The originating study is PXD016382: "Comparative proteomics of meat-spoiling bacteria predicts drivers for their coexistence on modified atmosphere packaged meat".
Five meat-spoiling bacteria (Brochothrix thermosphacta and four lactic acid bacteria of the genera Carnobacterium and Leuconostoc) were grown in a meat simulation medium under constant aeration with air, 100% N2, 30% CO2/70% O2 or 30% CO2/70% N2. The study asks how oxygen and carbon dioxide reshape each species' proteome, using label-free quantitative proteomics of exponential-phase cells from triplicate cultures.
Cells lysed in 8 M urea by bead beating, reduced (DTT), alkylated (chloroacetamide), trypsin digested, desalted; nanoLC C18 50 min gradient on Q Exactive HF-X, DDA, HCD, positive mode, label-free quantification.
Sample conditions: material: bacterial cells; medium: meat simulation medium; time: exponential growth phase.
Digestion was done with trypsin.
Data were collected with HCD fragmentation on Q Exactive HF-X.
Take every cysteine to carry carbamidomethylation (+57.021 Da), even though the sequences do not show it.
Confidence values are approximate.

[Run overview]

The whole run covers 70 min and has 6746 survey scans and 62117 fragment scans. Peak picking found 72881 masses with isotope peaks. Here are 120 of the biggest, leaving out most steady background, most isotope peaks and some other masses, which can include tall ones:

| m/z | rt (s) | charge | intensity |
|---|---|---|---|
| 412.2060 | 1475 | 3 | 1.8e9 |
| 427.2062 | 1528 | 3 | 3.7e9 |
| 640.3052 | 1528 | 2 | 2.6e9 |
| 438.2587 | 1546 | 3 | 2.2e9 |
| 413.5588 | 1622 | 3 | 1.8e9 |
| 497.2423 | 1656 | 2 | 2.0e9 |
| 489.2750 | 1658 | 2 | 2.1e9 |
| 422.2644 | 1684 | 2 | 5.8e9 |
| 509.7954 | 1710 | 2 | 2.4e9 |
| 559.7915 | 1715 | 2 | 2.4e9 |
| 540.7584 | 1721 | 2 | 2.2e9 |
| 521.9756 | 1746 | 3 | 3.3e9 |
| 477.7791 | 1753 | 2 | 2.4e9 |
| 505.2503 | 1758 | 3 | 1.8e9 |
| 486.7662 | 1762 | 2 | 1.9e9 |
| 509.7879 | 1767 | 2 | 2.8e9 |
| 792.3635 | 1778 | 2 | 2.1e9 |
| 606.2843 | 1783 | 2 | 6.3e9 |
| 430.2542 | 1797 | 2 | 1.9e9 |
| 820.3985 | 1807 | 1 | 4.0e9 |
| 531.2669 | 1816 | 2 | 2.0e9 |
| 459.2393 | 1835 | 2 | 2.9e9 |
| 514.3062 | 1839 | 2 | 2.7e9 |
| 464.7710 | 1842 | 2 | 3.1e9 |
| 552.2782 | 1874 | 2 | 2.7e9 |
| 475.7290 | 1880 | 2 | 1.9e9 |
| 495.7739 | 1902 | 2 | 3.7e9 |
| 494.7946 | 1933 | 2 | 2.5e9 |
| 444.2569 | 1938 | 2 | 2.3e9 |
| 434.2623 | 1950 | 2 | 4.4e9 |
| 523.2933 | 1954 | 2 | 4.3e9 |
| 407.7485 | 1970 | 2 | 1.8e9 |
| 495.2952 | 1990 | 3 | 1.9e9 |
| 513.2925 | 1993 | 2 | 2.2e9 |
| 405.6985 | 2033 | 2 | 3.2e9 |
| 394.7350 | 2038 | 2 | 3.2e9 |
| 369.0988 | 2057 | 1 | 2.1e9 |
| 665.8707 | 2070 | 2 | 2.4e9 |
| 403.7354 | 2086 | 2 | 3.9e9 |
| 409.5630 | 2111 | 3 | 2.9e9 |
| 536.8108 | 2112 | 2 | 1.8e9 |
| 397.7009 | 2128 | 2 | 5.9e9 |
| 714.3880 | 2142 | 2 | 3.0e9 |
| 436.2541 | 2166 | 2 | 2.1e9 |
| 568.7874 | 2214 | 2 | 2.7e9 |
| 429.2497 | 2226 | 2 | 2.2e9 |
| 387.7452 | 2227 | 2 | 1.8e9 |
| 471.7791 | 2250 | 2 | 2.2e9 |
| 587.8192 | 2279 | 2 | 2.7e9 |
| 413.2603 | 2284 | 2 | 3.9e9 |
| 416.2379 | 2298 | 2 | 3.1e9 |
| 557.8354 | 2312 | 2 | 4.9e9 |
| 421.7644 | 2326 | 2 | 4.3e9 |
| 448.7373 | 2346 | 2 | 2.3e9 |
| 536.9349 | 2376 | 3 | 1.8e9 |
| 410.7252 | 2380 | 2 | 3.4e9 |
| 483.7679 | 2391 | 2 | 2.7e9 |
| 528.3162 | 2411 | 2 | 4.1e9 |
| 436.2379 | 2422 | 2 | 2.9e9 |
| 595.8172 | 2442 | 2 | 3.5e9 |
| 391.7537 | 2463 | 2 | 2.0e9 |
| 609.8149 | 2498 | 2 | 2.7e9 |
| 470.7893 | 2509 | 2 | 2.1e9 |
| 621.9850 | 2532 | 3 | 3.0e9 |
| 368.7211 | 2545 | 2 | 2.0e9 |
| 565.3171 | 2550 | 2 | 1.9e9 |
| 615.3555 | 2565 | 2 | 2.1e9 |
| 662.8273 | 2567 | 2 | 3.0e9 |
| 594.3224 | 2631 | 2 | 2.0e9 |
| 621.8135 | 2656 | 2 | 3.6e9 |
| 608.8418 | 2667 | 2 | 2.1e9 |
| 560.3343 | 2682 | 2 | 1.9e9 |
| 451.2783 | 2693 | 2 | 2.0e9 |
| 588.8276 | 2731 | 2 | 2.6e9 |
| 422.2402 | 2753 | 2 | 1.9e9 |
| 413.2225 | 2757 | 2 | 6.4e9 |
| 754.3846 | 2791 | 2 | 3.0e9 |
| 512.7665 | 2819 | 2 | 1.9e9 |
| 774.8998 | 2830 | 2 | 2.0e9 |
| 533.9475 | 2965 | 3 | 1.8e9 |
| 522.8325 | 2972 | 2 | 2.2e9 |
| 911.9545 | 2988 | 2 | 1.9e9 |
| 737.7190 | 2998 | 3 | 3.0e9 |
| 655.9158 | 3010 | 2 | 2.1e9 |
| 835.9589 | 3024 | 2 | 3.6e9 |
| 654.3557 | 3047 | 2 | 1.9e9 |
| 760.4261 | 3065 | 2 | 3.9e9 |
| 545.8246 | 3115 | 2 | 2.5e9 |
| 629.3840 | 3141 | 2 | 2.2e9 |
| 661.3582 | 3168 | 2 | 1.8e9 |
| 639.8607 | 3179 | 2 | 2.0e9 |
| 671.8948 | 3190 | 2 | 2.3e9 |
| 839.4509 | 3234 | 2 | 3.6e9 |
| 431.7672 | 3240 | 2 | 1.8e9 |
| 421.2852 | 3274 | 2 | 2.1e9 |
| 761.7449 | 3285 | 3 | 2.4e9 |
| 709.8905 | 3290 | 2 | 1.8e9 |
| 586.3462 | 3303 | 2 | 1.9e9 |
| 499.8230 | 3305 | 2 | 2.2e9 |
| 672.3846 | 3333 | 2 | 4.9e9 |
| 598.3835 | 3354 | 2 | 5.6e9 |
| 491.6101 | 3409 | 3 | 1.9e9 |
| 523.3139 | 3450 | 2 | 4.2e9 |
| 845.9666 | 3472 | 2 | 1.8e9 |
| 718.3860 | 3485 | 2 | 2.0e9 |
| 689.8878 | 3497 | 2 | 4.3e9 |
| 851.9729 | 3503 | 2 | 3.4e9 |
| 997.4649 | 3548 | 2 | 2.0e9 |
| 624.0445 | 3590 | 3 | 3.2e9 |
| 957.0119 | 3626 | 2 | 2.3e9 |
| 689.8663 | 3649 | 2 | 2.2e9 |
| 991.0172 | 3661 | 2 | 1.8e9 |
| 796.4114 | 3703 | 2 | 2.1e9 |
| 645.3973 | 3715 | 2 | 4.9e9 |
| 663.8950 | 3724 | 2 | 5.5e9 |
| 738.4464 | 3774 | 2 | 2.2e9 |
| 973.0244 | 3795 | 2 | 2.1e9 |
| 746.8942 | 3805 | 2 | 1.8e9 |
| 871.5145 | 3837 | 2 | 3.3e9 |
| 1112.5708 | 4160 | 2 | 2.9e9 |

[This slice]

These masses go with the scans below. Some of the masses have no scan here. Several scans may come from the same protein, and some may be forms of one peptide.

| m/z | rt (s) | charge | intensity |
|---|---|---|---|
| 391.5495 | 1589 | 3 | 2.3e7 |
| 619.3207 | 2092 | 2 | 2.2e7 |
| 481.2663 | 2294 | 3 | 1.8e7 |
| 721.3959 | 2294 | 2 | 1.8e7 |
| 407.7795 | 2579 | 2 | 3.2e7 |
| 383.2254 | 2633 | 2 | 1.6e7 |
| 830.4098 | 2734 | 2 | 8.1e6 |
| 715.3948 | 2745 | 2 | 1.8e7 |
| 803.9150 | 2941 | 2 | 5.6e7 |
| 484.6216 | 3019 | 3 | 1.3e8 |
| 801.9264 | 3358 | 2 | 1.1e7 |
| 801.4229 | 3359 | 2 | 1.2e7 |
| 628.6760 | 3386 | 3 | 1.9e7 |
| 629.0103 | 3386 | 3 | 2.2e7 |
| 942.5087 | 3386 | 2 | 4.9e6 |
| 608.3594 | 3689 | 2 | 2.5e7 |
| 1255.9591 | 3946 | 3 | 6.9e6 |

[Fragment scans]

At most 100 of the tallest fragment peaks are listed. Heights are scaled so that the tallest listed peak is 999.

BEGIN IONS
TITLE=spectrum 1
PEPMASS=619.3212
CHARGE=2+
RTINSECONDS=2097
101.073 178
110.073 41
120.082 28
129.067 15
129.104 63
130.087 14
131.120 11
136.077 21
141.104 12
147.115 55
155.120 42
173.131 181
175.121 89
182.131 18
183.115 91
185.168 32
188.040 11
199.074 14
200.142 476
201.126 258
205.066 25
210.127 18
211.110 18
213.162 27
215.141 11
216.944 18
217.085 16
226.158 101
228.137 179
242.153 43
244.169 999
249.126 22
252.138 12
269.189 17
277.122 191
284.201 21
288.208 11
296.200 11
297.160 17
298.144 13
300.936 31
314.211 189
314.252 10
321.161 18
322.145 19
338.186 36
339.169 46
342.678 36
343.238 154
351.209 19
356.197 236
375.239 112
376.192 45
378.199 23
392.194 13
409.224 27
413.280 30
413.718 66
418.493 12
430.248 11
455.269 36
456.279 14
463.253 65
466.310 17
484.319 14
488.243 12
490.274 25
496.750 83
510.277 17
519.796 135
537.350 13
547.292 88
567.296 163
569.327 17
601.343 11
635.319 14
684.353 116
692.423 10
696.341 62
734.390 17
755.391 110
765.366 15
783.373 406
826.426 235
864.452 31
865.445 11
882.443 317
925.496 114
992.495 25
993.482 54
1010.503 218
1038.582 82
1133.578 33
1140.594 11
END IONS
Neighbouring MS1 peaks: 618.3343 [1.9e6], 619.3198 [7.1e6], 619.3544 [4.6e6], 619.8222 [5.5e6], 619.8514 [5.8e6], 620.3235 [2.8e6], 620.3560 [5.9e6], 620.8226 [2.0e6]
Assigned peaks:
101.073: immonium Q
136.077: immonium Y
175.121: y1
200.142: a2
210.127: b2-H2O
211.110: b2-NH3
228.137: b2
321.161: y2-NH3
338.186: y2
339.169: b3-NH3
356.197: b3
392.194: y3-NH3
409.224: y3
455.269: b4
496.750: y9-H2O²⁺
510.277: y4
567.296: y5
696.341: y6
765.366: y7-H2O
783.373: y7
882.443: y8
992.495: y9-H2O
993.482: y9-NH3
1010.503: y9
Possible sequences: {"NLQVSEGTAYR": "almost certain"}
Protein: DRTGG domain-containing protein (CKN69_12340, A0A2R8A1G5)

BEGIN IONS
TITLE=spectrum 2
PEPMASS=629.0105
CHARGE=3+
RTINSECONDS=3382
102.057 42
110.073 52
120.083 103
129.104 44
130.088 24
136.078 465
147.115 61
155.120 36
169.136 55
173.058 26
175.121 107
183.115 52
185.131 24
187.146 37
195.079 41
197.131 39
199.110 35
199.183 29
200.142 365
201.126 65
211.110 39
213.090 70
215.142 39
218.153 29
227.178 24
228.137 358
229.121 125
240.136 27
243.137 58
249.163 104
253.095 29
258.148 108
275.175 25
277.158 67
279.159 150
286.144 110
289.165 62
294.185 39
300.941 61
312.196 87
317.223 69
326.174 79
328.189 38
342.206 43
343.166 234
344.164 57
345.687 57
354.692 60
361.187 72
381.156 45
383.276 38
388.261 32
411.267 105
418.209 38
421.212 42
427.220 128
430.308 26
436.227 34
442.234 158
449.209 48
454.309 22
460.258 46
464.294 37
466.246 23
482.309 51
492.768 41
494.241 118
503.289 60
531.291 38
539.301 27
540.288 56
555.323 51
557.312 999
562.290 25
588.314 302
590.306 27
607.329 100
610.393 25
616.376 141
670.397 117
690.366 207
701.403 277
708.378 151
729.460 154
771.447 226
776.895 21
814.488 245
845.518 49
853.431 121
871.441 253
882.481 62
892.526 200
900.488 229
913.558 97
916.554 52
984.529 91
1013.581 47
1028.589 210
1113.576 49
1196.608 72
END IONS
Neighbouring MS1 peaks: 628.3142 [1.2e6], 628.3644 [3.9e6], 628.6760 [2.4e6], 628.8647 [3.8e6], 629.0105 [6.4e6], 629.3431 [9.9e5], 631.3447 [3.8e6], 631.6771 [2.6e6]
Assigned peaks:
102.057: immonium E
110.073: immonium H
136.078: immonium Y
169.136: int PV-CO
175.121: y1
187.146: int LT-CO
197.131: int PV
199.183: int IL-CO
215.142: int LT
227.178: int IL
243.137: int IE
249.163: int YI-CO
253.095: b2
277.158: int YI
279.159: y5²⁺
286.144: int VGE
294.185: int TLP-H2O
312.196: int TLP
344.164: y3-NH3
345.687: b6-H2O²⁺
354.692: b6²⁺
361.187: y3
381.156: b3
411.267: int TLPV
427.220: b7-H2O²⁺
436.227: b7²⁺
442.234: y8-NH3²⁺
460.258: y4
466.246: a4
492.768: b8²⁺
494.241: b4
539.301: y5-H2O
540.288: y5-NH3
557.312: y5
590.306: b5-NH3
607.329: b5
670.397: y6
690.366: b6-H2O
708.378: b6
771.447: y7
853.431: b7-H2O
871.441: b7
882.481: y8-H2O
900.488: y8
984.529: b8
1013.581: y9
1113.576: b9
1196.608: b10-H2O
Possible sequences: {"HDQILTYIETLPVGER at M+1": "almost certain"}
Protein: DRTGG domain-containing protein (CKN69_12340, A0A2R8A1G5)

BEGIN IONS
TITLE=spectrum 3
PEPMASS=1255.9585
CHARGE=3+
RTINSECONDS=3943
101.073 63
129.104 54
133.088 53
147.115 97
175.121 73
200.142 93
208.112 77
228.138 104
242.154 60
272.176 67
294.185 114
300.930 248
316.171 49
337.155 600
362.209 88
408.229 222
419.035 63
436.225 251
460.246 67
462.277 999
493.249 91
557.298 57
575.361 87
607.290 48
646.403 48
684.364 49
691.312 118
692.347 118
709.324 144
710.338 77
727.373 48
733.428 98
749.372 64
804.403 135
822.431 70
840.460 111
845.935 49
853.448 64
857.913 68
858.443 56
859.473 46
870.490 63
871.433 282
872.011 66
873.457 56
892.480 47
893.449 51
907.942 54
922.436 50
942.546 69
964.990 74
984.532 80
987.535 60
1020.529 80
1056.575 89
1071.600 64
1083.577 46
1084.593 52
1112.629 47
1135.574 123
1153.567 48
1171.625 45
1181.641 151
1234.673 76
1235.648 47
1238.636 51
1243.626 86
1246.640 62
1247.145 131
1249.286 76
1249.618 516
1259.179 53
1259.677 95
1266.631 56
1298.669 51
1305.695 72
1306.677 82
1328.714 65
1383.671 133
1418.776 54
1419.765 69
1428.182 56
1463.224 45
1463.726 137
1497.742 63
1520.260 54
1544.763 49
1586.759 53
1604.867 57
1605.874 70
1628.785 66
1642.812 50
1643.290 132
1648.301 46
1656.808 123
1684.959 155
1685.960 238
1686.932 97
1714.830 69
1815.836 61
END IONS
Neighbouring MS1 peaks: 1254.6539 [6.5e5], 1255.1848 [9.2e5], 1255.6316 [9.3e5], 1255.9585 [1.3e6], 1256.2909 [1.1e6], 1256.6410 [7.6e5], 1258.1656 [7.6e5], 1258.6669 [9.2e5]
Assigned peaks:
101.073: a1
129.104: y1-H2O
147.115: y1
200.142: int QV-CO
208.112: b2-H2O
228.138: int QV
242.154: int QI
294.185: y2
316.171: int PAF
337.155: b3-NH3
436.225: b4-NH3
462.277: y4
493.249: b5-NH3
575.361: y5
607.290: b6-H2O
646.403: y6
692.347: y12²⁺
709.324: b7-NH3
733.428: y7
749.372: y13²⁺
853.448: y8-NH3
870.490: y8
892.480: b9-H2O
893.449: b9-NH3
907.942: y16²⁺
1056.575: y9
1135.574: b11-H2O
1153.567: b11
1171.625: y10
1249.618: precursor-H2O³⁺
1266.631: b12
1383.671: y12
1428.182: y25²⁺
1463.726: y26²⁺
1497.742: y13
1520.260: y27²⁺
1586.759: b29-H2O²⁺
1643.290: b30-H2O²⁺
1648.301: y30-NH3²⁺
1656.808: y30²⁺
Possible sequences: {"QPQVGDTIADQIAEQ[Deamidated]LELTSENPDDWHSAIPAFK at M+1": "about even", "QPQVGDTIADQIAEQLELTSEN[Deamidated]PDDWHSAIPAFK at M+1": "less likely", "QPQVGDTIADQ[Deamidated]IAEQLELTSENPDDWHSAIPAFK at M+1": "less likely", "QPQVGDTIADQIAEQLELTSENPDDWHSAIPAFK at M+2": "less likely"}
The 1 Da shift has two readings: isotope or deamidation.
Protein: DRTGG domain-containing protein (CKN69_12340, A0A2R8A1G5)

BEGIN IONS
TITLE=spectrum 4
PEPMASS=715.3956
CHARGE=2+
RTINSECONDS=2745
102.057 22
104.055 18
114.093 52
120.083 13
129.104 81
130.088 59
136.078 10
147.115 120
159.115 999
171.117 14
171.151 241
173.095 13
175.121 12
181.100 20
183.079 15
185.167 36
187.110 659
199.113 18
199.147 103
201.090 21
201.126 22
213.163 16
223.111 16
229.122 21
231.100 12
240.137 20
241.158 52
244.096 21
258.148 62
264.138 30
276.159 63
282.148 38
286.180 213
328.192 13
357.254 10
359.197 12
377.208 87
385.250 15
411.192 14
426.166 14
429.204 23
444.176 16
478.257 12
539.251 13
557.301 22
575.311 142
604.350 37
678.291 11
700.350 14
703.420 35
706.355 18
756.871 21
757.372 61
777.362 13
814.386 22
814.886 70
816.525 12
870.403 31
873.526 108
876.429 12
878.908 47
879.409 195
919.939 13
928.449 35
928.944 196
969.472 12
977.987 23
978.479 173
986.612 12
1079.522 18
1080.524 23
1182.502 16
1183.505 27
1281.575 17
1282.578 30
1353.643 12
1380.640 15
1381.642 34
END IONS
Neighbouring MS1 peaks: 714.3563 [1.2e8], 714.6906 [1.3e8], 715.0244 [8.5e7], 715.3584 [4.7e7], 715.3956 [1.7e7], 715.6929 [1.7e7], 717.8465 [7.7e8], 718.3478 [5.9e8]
Assigned peaks:
102.057: a1
173.095: a2
175.121: y1
183.079: b2-H2O
201.090: b2
426.166: b4-H2O
444.176: b4
539.251: b5-H2O
604.350: y5
703.420: y6
873.526: y8
986.612: y9
Possible sequences: {"EAENIGLVSTIQR": "highly likely"}
Protein: DRTGG domain-containing protein (CKN69_12340, A0A2R8A1G5)

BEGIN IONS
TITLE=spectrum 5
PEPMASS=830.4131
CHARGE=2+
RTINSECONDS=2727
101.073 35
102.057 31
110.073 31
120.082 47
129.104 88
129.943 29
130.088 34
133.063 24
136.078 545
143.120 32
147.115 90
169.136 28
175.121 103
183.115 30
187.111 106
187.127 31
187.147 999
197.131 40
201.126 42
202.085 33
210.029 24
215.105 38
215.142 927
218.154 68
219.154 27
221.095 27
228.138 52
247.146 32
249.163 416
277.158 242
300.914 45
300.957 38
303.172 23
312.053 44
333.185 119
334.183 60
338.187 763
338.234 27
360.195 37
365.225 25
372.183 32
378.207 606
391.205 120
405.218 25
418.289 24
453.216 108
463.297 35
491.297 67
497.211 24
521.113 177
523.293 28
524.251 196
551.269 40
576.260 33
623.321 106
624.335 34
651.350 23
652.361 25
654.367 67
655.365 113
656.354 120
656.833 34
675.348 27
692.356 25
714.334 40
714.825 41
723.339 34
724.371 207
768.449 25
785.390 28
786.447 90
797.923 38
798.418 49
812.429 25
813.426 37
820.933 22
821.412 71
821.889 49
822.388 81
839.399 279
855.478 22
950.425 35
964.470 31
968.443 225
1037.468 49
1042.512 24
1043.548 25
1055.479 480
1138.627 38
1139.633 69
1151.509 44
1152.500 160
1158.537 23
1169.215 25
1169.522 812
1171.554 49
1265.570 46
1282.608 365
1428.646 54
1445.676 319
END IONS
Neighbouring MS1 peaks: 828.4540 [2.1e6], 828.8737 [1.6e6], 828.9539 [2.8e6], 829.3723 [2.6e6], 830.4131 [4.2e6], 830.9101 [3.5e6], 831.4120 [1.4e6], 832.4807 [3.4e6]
Assigned peaks:
102.057: immonium E
136.078: immonium Y
175.121: y1
183.115: int TV-H2O
187.147: a2
197.131: b2-H2O
201.126: int TV
202.085: int NS
215.142: b2
228.138: int LN
249.163: int IY-CO
277.158: int IY
338.187: y2
360.195: b3-H2O
378.207: b3
391.205: int YLN
453.216: y3
463.297: a4
491.297: b4
524.251: y4
576.260: y10-H2O²⁺
623.321: y5
675.348: b6-NH3
714.334: y12-H2O²⁺
714.825: y12-NH3²⁺
723.339: y12²⁺
724.371: y6
821.412: b7
821.889: precursor-NH3²⁺
822.388: precursor-NH3²⁺ isotope
839.399: y7
950.425: y8-H2O
968.443: y8
1037.468: y9-H2O
1055.479: y9
1151.509: y10-H2O
1152.500: y10-NH3
1169.522: y10
1265.570: y11-NH3
1282.608: y11
1428.646: y12-NH3
1445.676: y12
Possible sequences: {"TIYLNSEDTVADYR": "highly likely"}
Protein: DRTGG domain-containing protein (CKN69_12340, A0A2R8A1G5)

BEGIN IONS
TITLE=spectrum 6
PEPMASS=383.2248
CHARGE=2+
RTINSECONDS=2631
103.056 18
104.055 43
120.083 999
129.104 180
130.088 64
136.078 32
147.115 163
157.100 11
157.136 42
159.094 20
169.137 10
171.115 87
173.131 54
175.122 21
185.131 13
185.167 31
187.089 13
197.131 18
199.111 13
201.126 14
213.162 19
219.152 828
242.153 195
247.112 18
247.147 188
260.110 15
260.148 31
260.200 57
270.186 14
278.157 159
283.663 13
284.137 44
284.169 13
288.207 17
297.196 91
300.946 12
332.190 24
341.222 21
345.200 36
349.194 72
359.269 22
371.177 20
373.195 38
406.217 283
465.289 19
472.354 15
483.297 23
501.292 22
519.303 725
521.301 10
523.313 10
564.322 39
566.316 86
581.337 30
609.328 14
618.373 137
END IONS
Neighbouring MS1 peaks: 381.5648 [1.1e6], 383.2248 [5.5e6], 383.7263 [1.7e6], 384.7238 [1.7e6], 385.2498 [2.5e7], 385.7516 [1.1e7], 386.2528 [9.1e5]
Assigned peaks:
104.055: immonium M
120.083: immonium F
129.104: y1-H2O
130.088: y1-NH3
147.115: y1
171.115: int IG
185.167: int VI-CO
213.162: int VI
219.152: a2
242.153: int IGA
247.147: b2
260.110: int GAM
260.148: y2-H2O
270.186: int VIG
278.157: y2
341.222: int VIGA
349.194: y3
373.195: int IGAM
406.217: y4
519.303: y5
618.373: y6
Possible sequences: {"FVIGAMK": "almost certain"}
Protein: DRTGG domain-containing protein (CKN69_12340, A0A2R8A1G5)

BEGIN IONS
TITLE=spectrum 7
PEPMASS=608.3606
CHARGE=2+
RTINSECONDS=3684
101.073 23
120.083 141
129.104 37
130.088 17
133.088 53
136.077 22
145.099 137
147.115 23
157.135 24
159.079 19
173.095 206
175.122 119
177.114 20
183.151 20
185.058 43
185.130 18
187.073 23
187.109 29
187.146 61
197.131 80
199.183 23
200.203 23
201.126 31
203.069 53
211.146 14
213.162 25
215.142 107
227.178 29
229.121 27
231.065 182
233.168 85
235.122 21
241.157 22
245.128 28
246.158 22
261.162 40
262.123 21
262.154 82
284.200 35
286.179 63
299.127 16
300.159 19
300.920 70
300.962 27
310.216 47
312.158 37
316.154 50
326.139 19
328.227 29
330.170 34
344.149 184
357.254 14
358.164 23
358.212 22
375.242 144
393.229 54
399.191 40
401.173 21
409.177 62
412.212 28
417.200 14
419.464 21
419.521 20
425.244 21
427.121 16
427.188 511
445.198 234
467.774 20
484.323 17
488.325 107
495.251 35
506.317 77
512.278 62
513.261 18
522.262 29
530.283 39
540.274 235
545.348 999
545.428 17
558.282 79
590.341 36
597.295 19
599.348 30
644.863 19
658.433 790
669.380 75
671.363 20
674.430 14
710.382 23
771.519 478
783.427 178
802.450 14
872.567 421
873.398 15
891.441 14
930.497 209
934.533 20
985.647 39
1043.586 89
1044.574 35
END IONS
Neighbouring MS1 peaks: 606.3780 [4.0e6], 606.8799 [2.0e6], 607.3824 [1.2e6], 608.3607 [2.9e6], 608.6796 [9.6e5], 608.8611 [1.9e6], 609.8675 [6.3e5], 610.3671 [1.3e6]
Assigned peaks:
175.122: y1
187.146: int LT-CO
197.131: int LT-H2O
199.183: int LI-CO
201.126: int IS
203.069: a2
215.142: int LT
227.178: int LI
229.121: int DL
231.065: b2
245.128: y2-NH3
262.154: y2
284.200: int LIG
310.216: int LTL-H2O
312.158: int DLT-H2O
316.154: a3
326.139: b3-H2O
328.227: int LTL
330.170: int DLT
344.149: b3
358.212: y3-NH3
375.242: y3
417.200: a4
427.188: b4-H2O
445.198: b4
484.323: y9-H2O²⁺
488.325: y4
540.274: b5-H2O
545.348: y5
558.282: b5
599.348: precursor-H2O²⁺
658.433: y6
671.363: b6
710.382: b7-H2O
771.519: y7
872.567: y8
985.647: y9
Possible sequences: {"DDLTLIGIISR": "almost certain"}
Protein: DRTGG domain-containing protein (CKN69_12340, A0A2R8A1G5)

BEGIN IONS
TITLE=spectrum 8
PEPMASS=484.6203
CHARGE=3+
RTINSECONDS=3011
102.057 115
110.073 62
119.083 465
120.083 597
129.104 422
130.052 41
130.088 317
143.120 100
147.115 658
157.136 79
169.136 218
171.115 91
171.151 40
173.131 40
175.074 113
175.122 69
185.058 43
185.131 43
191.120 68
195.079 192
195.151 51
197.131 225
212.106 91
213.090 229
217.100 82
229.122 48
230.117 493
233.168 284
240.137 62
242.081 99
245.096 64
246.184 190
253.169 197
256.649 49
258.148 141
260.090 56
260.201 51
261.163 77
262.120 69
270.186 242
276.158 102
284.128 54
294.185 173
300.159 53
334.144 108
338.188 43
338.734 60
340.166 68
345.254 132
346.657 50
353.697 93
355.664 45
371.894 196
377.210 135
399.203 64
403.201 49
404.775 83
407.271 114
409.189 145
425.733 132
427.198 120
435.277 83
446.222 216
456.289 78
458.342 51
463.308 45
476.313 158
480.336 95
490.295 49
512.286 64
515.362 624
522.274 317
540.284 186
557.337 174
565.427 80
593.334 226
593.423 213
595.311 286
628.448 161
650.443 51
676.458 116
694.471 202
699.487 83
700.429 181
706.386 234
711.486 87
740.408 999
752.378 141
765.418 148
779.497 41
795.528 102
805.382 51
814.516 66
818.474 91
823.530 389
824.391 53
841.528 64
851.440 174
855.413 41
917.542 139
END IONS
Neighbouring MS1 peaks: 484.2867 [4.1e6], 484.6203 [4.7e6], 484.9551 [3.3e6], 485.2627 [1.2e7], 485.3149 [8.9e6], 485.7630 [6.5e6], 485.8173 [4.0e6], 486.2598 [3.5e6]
Assigned peaks: -
Possible sequences: unassigned

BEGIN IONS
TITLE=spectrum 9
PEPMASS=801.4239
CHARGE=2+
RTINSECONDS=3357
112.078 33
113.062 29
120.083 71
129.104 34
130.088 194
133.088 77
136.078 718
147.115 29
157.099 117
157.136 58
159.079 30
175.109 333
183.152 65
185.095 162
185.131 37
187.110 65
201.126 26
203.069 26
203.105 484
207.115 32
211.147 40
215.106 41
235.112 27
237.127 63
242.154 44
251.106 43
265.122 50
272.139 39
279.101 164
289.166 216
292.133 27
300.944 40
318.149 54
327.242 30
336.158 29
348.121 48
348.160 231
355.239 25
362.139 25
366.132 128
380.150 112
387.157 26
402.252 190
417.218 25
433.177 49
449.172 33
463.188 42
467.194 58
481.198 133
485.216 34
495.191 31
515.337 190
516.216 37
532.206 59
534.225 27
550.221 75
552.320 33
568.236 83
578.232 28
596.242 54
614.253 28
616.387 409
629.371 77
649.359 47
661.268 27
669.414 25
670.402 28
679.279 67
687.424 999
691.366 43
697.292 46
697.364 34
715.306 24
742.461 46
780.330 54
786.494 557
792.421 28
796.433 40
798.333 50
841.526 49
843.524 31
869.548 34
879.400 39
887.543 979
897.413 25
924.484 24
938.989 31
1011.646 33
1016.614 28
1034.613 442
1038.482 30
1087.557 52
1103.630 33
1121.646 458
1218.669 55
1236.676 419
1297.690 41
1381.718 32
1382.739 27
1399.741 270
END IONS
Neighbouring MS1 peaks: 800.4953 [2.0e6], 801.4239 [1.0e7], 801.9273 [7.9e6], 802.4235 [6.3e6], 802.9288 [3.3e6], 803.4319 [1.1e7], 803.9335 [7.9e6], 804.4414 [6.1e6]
Assigned peaks:
120.083: immonium F
136.078: immonium Y
175.109: a2
185.095: b2-H2O
201.126: int TV
203.069: int DS
203.105: b2
207.115: int SF-CO
235.112: int SF
237.127: int TY-CO
251.106: int YD-CO
265.122: int TY
272.139: y2-NH3
279.101: int YD
289.166: y2
318.149: int SFT-H2O
336.158: int SFT
348.121: int YDS-H2O
348.160: b3-H2O
362.139: int TYD-H2O
366.132: int YDS
380.150: int TYD
402.252: y3
463.188: b4-H2O
481.198: b4
515.337: y4
550.221: b5-H2O
552.320: y10-H2O²⁺
568.236: b5
616.387: y5
669.414: y6-H2O
670.402: y6-NH3
687.424: y6
691.366: y12-H2O²⁺
697.292: b6-H2O
715.306: b6
786.494: y7
792.421: precursor-H2O²⁺
887.543: y8
897.413: b8-H2O
1034.613: y9
1103.630: y10-H2O
1121.646: y10
1218.669: y11-H2O
1236.676: y11
1381.718: y12-H2O
1399.741: y12
Possible sequences: {"TTYDSFTVATLINR": "almost certain"}
Protein: DRTGG domain-containing protein (CKN69_12340, A0A2R8A1G5)

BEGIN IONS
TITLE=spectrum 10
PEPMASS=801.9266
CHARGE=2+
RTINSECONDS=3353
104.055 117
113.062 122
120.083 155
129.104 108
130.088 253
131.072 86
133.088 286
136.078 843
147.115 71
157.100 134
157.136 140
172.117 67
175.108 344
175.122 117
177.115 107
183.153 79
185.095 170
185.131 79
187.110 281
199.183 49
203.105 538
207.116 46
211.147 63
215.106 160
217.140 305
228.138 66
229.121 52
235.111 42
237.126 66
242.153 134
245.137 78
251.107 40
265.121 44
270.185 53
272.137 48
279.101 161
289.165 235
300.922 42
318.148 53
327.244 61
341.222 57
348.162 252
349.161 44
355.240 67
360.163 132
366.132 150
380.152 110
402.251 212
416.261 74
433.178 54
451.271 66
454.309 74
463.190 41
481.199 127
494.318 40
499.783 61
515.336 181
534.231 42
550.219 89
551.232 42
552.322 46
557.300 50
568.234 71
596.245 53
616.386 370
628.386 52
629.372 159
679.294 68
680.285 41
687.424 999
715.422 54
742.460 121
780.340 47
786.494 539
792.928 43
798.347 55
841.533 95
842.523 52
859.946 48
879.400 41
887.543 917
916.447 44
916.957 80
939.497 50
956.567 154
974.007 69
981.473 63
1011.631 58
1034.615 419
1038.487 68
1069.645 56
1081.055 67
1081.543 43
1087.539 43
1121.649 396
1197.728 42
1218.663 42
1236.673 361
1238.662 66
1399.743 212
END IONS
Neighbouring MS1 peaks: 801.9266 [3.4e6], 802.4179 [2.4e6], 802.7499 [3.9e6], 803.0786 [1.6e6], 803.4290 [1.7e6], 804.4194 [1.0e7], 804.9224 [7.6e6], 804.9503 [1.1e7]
Assigned peaks:
120.083: immonium F
136.078: immonium Y
175.108: a2
175.122: y1
185.095: b2-H2O
203.105: b2
207.116: int SF-CO
228.138: int IN
235.111: int SF
237.126: int TY-CO
251.107: int YD-CO
265.121: int TY
272.137: y2-NH3
279.101: int YD
289.165: y2
341.222: int LIN
348.162: b3-H2O
366.132: int YDS
380.152: int TYD
402.251: y3
463.190: b4-H2O
481.199: b4
515.336: y4
550.219: b5-H2O
552.322: y10-H2O²⁺
568.234: b5
616.386: y5
687.424: y6
786.494: y7
798.347: b7-H2O
887.543: y8
1034.615: y9
1121.649: y10
1218.663: y11-H2O
1236.673: y11
1399.743: y12
Possible sequences: {"TTYDSFTVATLINR at M+1": "almost certain"}
Protein: DRTGG domain-containing protein (CKN69_12340, A0A2R8A1G5)

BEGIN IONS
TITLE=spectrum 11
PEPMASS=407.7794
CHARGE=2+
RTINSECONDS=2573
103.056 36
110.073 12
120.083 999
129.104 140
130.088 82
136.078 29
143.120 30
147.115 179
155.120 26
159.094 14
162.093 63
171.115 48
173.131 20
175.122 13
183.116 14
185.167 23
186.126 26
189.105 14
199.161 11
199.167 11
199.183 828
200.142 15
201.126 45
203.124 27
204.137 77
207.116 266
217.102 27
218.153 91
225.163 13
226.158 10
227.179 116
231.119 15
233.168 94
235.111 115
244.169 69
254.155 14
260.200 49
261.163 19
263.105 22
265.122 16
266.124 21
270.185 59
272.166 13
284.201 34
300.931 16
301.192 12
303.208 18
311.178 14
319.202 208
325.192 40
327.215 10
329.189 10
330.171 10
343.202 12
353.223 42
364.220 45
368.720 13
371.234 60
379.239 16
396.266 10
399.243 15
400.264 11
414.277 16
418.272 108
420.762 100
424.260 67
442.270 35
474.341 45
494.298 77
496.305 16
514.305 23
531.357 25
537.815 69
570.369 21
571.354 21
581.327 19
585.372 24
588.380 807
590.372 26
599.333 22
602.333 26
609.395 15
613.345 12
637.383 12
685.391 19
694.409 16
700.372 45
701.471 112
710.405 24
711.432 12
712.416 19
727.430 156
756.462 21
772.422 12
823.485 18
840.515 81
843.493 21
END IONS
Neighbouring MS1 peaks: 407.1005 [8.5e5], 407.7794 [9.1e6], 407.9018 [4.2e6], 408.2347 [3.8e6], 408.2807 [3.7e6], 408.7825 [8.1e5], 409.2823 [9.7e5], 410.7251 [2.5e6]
Assigned peaks:
129.104: y1-H2O
130.088: y1-NH3
147.115: y1
199.183: a2
200.142: y2-H2O
201.126: y2-NH3
218.153: y2
227.179: b2
254.155: int VTA-H2O
270.185: int GIV
272.166: int VTA
284.201: b3
301.192: y3-H2O
319.202: y3
371.234: int GIVT
400.264: y4-H2O
418.272: y4
531.357: y5
570.369: y6-H2O
571.354: y6-NH3
588.380: y6
701.471: y7
Possible sequences: {"LIGIVTAK": "highly likely"}
Protein: DRTGG domain-containing protein (CKN69_12340, A0A2R8A1G5)

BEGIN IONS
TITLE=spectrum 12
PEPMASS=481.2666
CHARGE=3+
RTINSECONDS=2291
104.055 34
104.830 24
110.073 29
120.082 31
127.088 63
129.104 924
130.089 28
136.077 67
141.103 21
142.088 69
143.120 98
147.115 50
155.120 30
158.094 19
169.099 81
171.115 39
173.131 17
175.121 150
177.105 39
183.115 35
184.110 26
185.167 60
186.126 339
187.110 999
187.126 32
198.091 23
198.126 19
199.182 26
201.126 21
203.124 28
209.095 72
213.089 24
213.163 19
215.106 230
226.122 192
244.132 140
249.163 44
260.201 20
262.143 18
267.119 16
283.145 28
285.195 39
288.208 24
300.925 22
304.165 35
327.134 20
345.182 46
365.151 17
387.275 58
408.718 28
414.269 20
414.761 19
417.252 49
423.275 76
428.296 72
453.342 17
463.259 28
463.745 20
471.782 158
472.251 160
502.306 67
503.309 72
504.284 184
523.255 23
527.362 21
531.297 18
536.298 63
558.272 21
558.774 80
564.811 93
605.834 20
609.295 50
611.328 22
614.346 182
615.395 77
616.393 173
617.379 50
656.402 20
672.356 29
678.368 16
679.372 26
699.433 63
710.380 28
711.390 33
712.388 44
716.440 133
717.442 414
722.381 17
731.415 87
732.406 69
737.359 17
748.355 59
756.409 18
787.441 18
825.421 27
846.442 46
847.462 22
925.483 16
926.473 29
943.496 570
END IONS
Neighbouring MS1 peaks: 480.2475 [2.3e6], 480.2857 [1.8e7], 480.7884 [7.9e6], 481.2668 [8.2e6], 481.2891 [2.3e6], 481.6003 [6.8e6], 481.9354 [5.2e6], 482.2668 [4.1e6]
Assigned peaks:
158.094: y1-NH3
175.121: y1
187.110: a2
215.106: b2
244.132: y4-NH3²⁺
285.195: int VGK
304.165: y2
327.134: int PDN
417.252: y3
472.251: y8²⁺
504.284: y4
536.298: y9²⁺
564.811: y10²⁺
605.834: y11-NH3²⁺
614.346: y11²⁺
731.415: y6
825.421: b8
846.442: y7
925.483: y8-H2O
926.473: y8-NH3
943.496: y8
Possible sequences: {"DVVGKPDNLSIER": "almost certain"}
Protein: DRTGG domain-containing protein (CKN69_12340, A0A2R8A1G5)
Likely co-fragmented peptide: DKTLDVLR (2+), giving y2 288.208, b3 345.182, y3 387.275, y4 502.306, y6 716.440

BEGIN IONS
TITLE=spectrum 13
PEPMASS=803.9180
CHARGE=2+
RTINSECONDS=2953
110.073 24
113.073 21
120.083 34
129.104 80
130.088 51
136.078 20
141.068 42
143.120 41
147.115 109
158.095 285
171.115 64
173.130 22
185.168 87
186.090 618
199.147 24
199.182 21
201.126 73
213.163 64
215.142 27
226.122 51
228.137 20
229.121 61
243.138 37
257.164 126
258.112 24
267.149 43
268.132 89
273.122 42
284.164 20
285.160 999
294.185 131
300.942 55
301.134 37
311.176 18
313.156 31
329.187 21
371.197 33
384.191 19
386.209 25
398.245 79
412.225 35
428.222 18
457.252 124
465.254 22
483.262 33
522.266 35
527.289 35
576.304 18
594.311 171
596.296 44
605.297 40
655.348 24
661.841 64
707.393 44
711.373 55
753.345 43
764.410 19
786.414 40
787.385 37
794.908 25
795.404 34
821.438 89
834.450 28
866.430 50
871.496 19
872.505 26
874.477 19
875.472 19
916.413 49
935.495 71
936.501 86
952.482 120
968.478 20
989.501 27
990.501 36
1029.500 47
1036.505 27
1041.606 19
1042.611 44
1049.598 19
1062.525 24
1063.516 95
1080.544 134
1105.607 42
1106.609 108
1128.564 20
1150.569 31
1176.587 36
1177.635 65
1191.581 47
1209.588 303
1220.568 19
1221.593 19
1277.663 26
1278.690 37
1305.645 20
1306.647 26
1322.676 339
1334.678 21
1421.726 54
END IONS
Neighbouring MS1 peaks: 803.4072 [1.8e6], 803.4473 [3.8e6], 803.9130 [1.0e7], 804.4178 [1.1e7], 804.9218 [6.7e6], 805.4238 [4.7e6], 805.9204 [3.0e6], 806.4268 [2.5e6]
Assigned peaks:
110.073: immonium H
120.083: immonium F
129.104: y1-H2O
130.088: y1-NH3
136.078: immonium Y
147.115: y1
158.095: a2
185.168: int VI-CO
186.090: b2
213.163: int VI
215.142: int IE-CO
243.138: int IE
257.164: a3
258.112: int EQ
267.149: b3-H2O
268.132: b3-NH3
285.160: b3
294.185: y2
301.134: int HY
371.197: int IEQ
398.245: b4
457.252: y3
527.289: b5
576.304: y4-H2O
594.311: y4
596.296: y9-H2O²⁺
605.297: y9²⁺
655.348: b6
661.841: y10²⁺
707.393: y5
711.373: y11²⁺
794.908: precursor-H2O²⁺
795.404: precursor-NH3²⁺
821.438: y6
952.482: y7
1063.516: y8-NH3
1080.544: y8
1191.581: y9-H2O
1209.588: y9
1305.645: y10-NH3
1306.647: y10-NH3 isotope
1322.676: y10
Possible sequences: {"NAVIEQMNLHYFK": "almost certain"}
Protein: DRTGG domain-containing protein (CKN69_12340, A0A2R8A1G5)
Likely co-fragmented peptide: VAGTTAGITALQM[Oxidation]DIK (2+), giving b2 171.115, b3 228.137, b4 329.187, y4 522.266, y7 834.450, y8 935.495, y10 1105.607

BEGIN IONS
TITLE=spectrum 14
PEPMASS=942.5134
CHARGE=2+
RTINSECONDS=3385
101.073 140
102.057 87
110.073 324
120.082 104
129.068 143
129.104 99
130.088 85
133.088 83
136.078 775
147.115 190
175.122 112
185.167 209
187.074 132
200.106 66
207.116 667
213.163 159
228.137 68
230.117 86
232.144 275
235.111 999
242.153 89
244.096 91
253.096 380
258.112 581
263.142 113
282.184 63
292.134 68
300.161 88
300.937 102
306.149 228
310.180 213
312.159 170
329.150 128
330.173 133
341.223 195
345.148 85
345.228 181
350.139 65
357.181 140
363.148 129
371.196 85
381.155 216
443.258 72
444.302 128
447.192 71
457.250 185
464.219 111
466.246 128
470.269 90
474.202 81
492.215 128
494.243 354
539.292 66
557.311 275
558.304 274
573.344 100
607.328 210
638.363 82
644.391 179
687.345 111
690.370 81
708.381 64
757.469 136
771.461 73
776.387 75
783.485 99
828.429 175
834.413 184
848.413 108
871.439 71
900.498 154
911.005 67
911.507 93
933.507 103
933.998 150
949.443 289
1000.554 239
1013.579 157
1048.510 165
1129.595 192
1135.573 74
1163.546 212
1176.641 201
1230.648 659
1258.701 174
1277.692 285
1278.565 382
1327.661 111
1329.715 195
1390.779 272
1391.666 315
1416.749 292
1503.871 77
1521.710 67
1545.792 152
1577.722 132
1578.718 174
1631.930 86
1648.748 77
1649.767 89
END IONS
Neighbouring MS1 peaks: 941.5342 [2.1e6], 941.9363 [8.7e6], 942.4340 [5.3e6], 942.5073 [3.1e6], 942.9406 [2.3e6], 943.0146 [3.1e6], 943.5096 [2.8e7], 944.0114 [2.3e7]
Assigned peaks:
101.073: immonium Q
102.057: immonium E
110.073: immonium H
136.078: immonium Y
175.122: y1
253.096: b2
357.181: int DQI
363.148: b3-H2O
381.155: b3
466.246: a4
470.269: int DQIL
494.243: b4
557.311: y5
607.328: b5
690.370: b6-H2O
708.381: b6
871.439: b7
900.498: y8
933.507: precursor-H2O²⁺
933.998: precursor-NH3²⁺
1013.579: y9
1176.641: y10
1277.692: y11
1390.779: y12
1503.871: y13
1631.930: y14
Possible sequences: {"HDQILTYIETLPVGER": "almost certain"}
Protein: DRTGG domain-containing protein (CKN69_12340, A0A2R8A1G5)

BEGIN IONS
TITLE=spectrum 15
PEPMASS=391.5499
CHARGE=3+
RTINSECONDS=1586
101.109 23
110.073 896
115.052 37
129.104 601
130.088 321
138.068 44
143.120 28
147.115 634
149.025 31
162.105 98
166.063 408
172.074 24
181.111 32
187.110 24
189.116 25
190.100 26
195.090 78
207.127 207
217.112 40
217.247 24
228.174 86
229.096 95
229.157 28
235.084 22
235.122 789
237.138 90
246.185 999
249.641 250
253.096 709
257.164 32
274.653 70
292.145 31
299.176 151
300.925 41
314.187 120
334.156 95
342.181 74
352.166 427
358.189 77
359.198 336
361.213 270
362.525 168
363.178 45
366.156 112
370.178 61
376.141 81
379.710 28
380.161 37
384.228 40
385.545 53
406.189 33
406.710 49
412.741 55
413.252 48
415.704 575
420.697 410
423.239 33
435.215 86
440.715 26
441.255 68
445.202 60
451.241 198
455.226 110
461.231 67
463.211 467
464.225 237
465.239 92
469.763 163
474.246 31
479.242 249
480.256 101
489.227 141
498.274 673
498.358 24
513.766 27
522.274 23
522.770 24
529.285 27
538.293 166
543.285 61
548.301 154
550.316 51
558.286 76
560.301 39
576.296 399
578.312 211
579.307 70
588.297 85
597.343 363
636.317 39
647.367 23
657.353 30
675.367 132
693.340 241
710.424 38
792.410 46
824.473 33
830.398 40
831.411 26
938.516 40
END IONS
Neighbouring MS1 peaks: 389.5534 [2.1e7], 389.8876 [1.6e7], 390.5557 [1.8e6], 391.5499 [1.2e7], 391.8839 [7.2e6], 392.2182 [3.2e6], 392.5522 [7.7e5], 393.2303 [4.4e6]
Assigned peaks:
101.109: immonium K
129.104: y1-H2O
130.088: y1-NH3
147.115: y1
181.111: y3²⁺
228.174: y2-H2O
229.157: y2-NH3
246.185: y2
314.187: a3
342.181: b3
361.213: y3
385.545: precursor-H2O³⁺
455.226: b7-H2O²⁺
464.225: b7²⁺
513.766: b8²⁺
Possible sequences: {"NINWQRDVK": "highly likely"}
Protein: Proline--tRNA ligase (proS, A0AB35G0Z0, Leuconostoc gelidum)

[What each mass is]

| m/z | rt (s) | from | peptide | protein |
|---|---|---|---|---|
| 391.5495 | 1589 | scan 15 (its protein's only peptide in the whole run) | NINWQRDVK | proS (rests on one peptide) |
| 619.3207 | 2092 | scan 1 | NLQVSEGTAYR | DRTGG domain-containing protein (A0A2R8A1G5) |
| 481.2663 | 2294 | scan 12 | DVVGKPDNLSIER | DRTGG domain-containing protein (A0A2R8A1G5) |
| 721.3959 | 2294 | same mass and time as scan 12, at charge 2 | DVVGKPDNLSIER | DRTGG domain-containing protein (A0A2R8A1G5) |
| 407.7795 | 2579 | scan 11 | LIGIVTAK | DRTGG domain-containing protein (A0A2R8A1G5) |
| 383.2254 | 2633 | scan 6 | FVIGAMK | DRTGG domain-containing protein (A0A2R8A1G5) |
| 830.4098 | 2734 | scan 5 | TIYLNSEDTVADYR | DRTGG domain-containing protein (A0A2R8A1G5) |
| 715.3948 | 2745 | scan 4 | EAENIGLVSTIQR | DRTGG domain-containing protein (A0A2R8A1G5) |
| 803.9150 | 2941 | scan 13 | NAVIEQMNLHYFK | DRTGG domain-containing protein (A0A2R8A1G5) |
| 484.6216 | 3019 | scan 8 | unlabelled | - |
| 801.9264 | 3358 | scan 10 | TTYDSFTVATLINR at M+1 | DRTGG domain-containing protein (A0A2R8A1G5) |
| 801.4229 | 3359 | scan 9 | TTYDSFTVATLINR | DRTGG domain-containing protein (A0A2R8A1G5) |
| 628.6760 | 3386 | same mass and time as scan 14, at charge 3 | HDQILTYIETLPVGER | DRTGG domain-containing protein (A0A2R8A1G5) |
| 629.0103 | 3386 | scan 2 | HDQILTYIETLPVGER at M+1 | DRTGG domain-containing protein (A0A2R8A1G5) |
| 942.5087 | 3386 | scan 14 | HDQILTYIETLPVGER | DRTGG domain-containing protein (A0A2R8A1G5) |
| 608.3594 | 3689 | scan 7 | DDLTLIGIISR | DRTGG domain-containing protein (A0A2R8A1G5) |
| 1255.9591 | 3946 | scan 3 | QPQVGDTIADQIAEQ[Deamidated]LELTSENPDDWHSAIPAFK at M+1 (uncertain) | DRTGG domain-containing protein (A0A2R8A1G5) |

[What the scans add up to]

- Scans 1, 2, 3, 4, 5, 6, 7, 9, 10, 11, 12, 13 and 14: 11 peptides of DRTGG domain-containing protein (CKN69_12340, A0A2R8A1G5). These scans cover residues 5-20, 29-39, 43-55, 99-105, 164-177, 201-214, 234-254, 289-299, 312-345 and 383-395 of its 443 residues.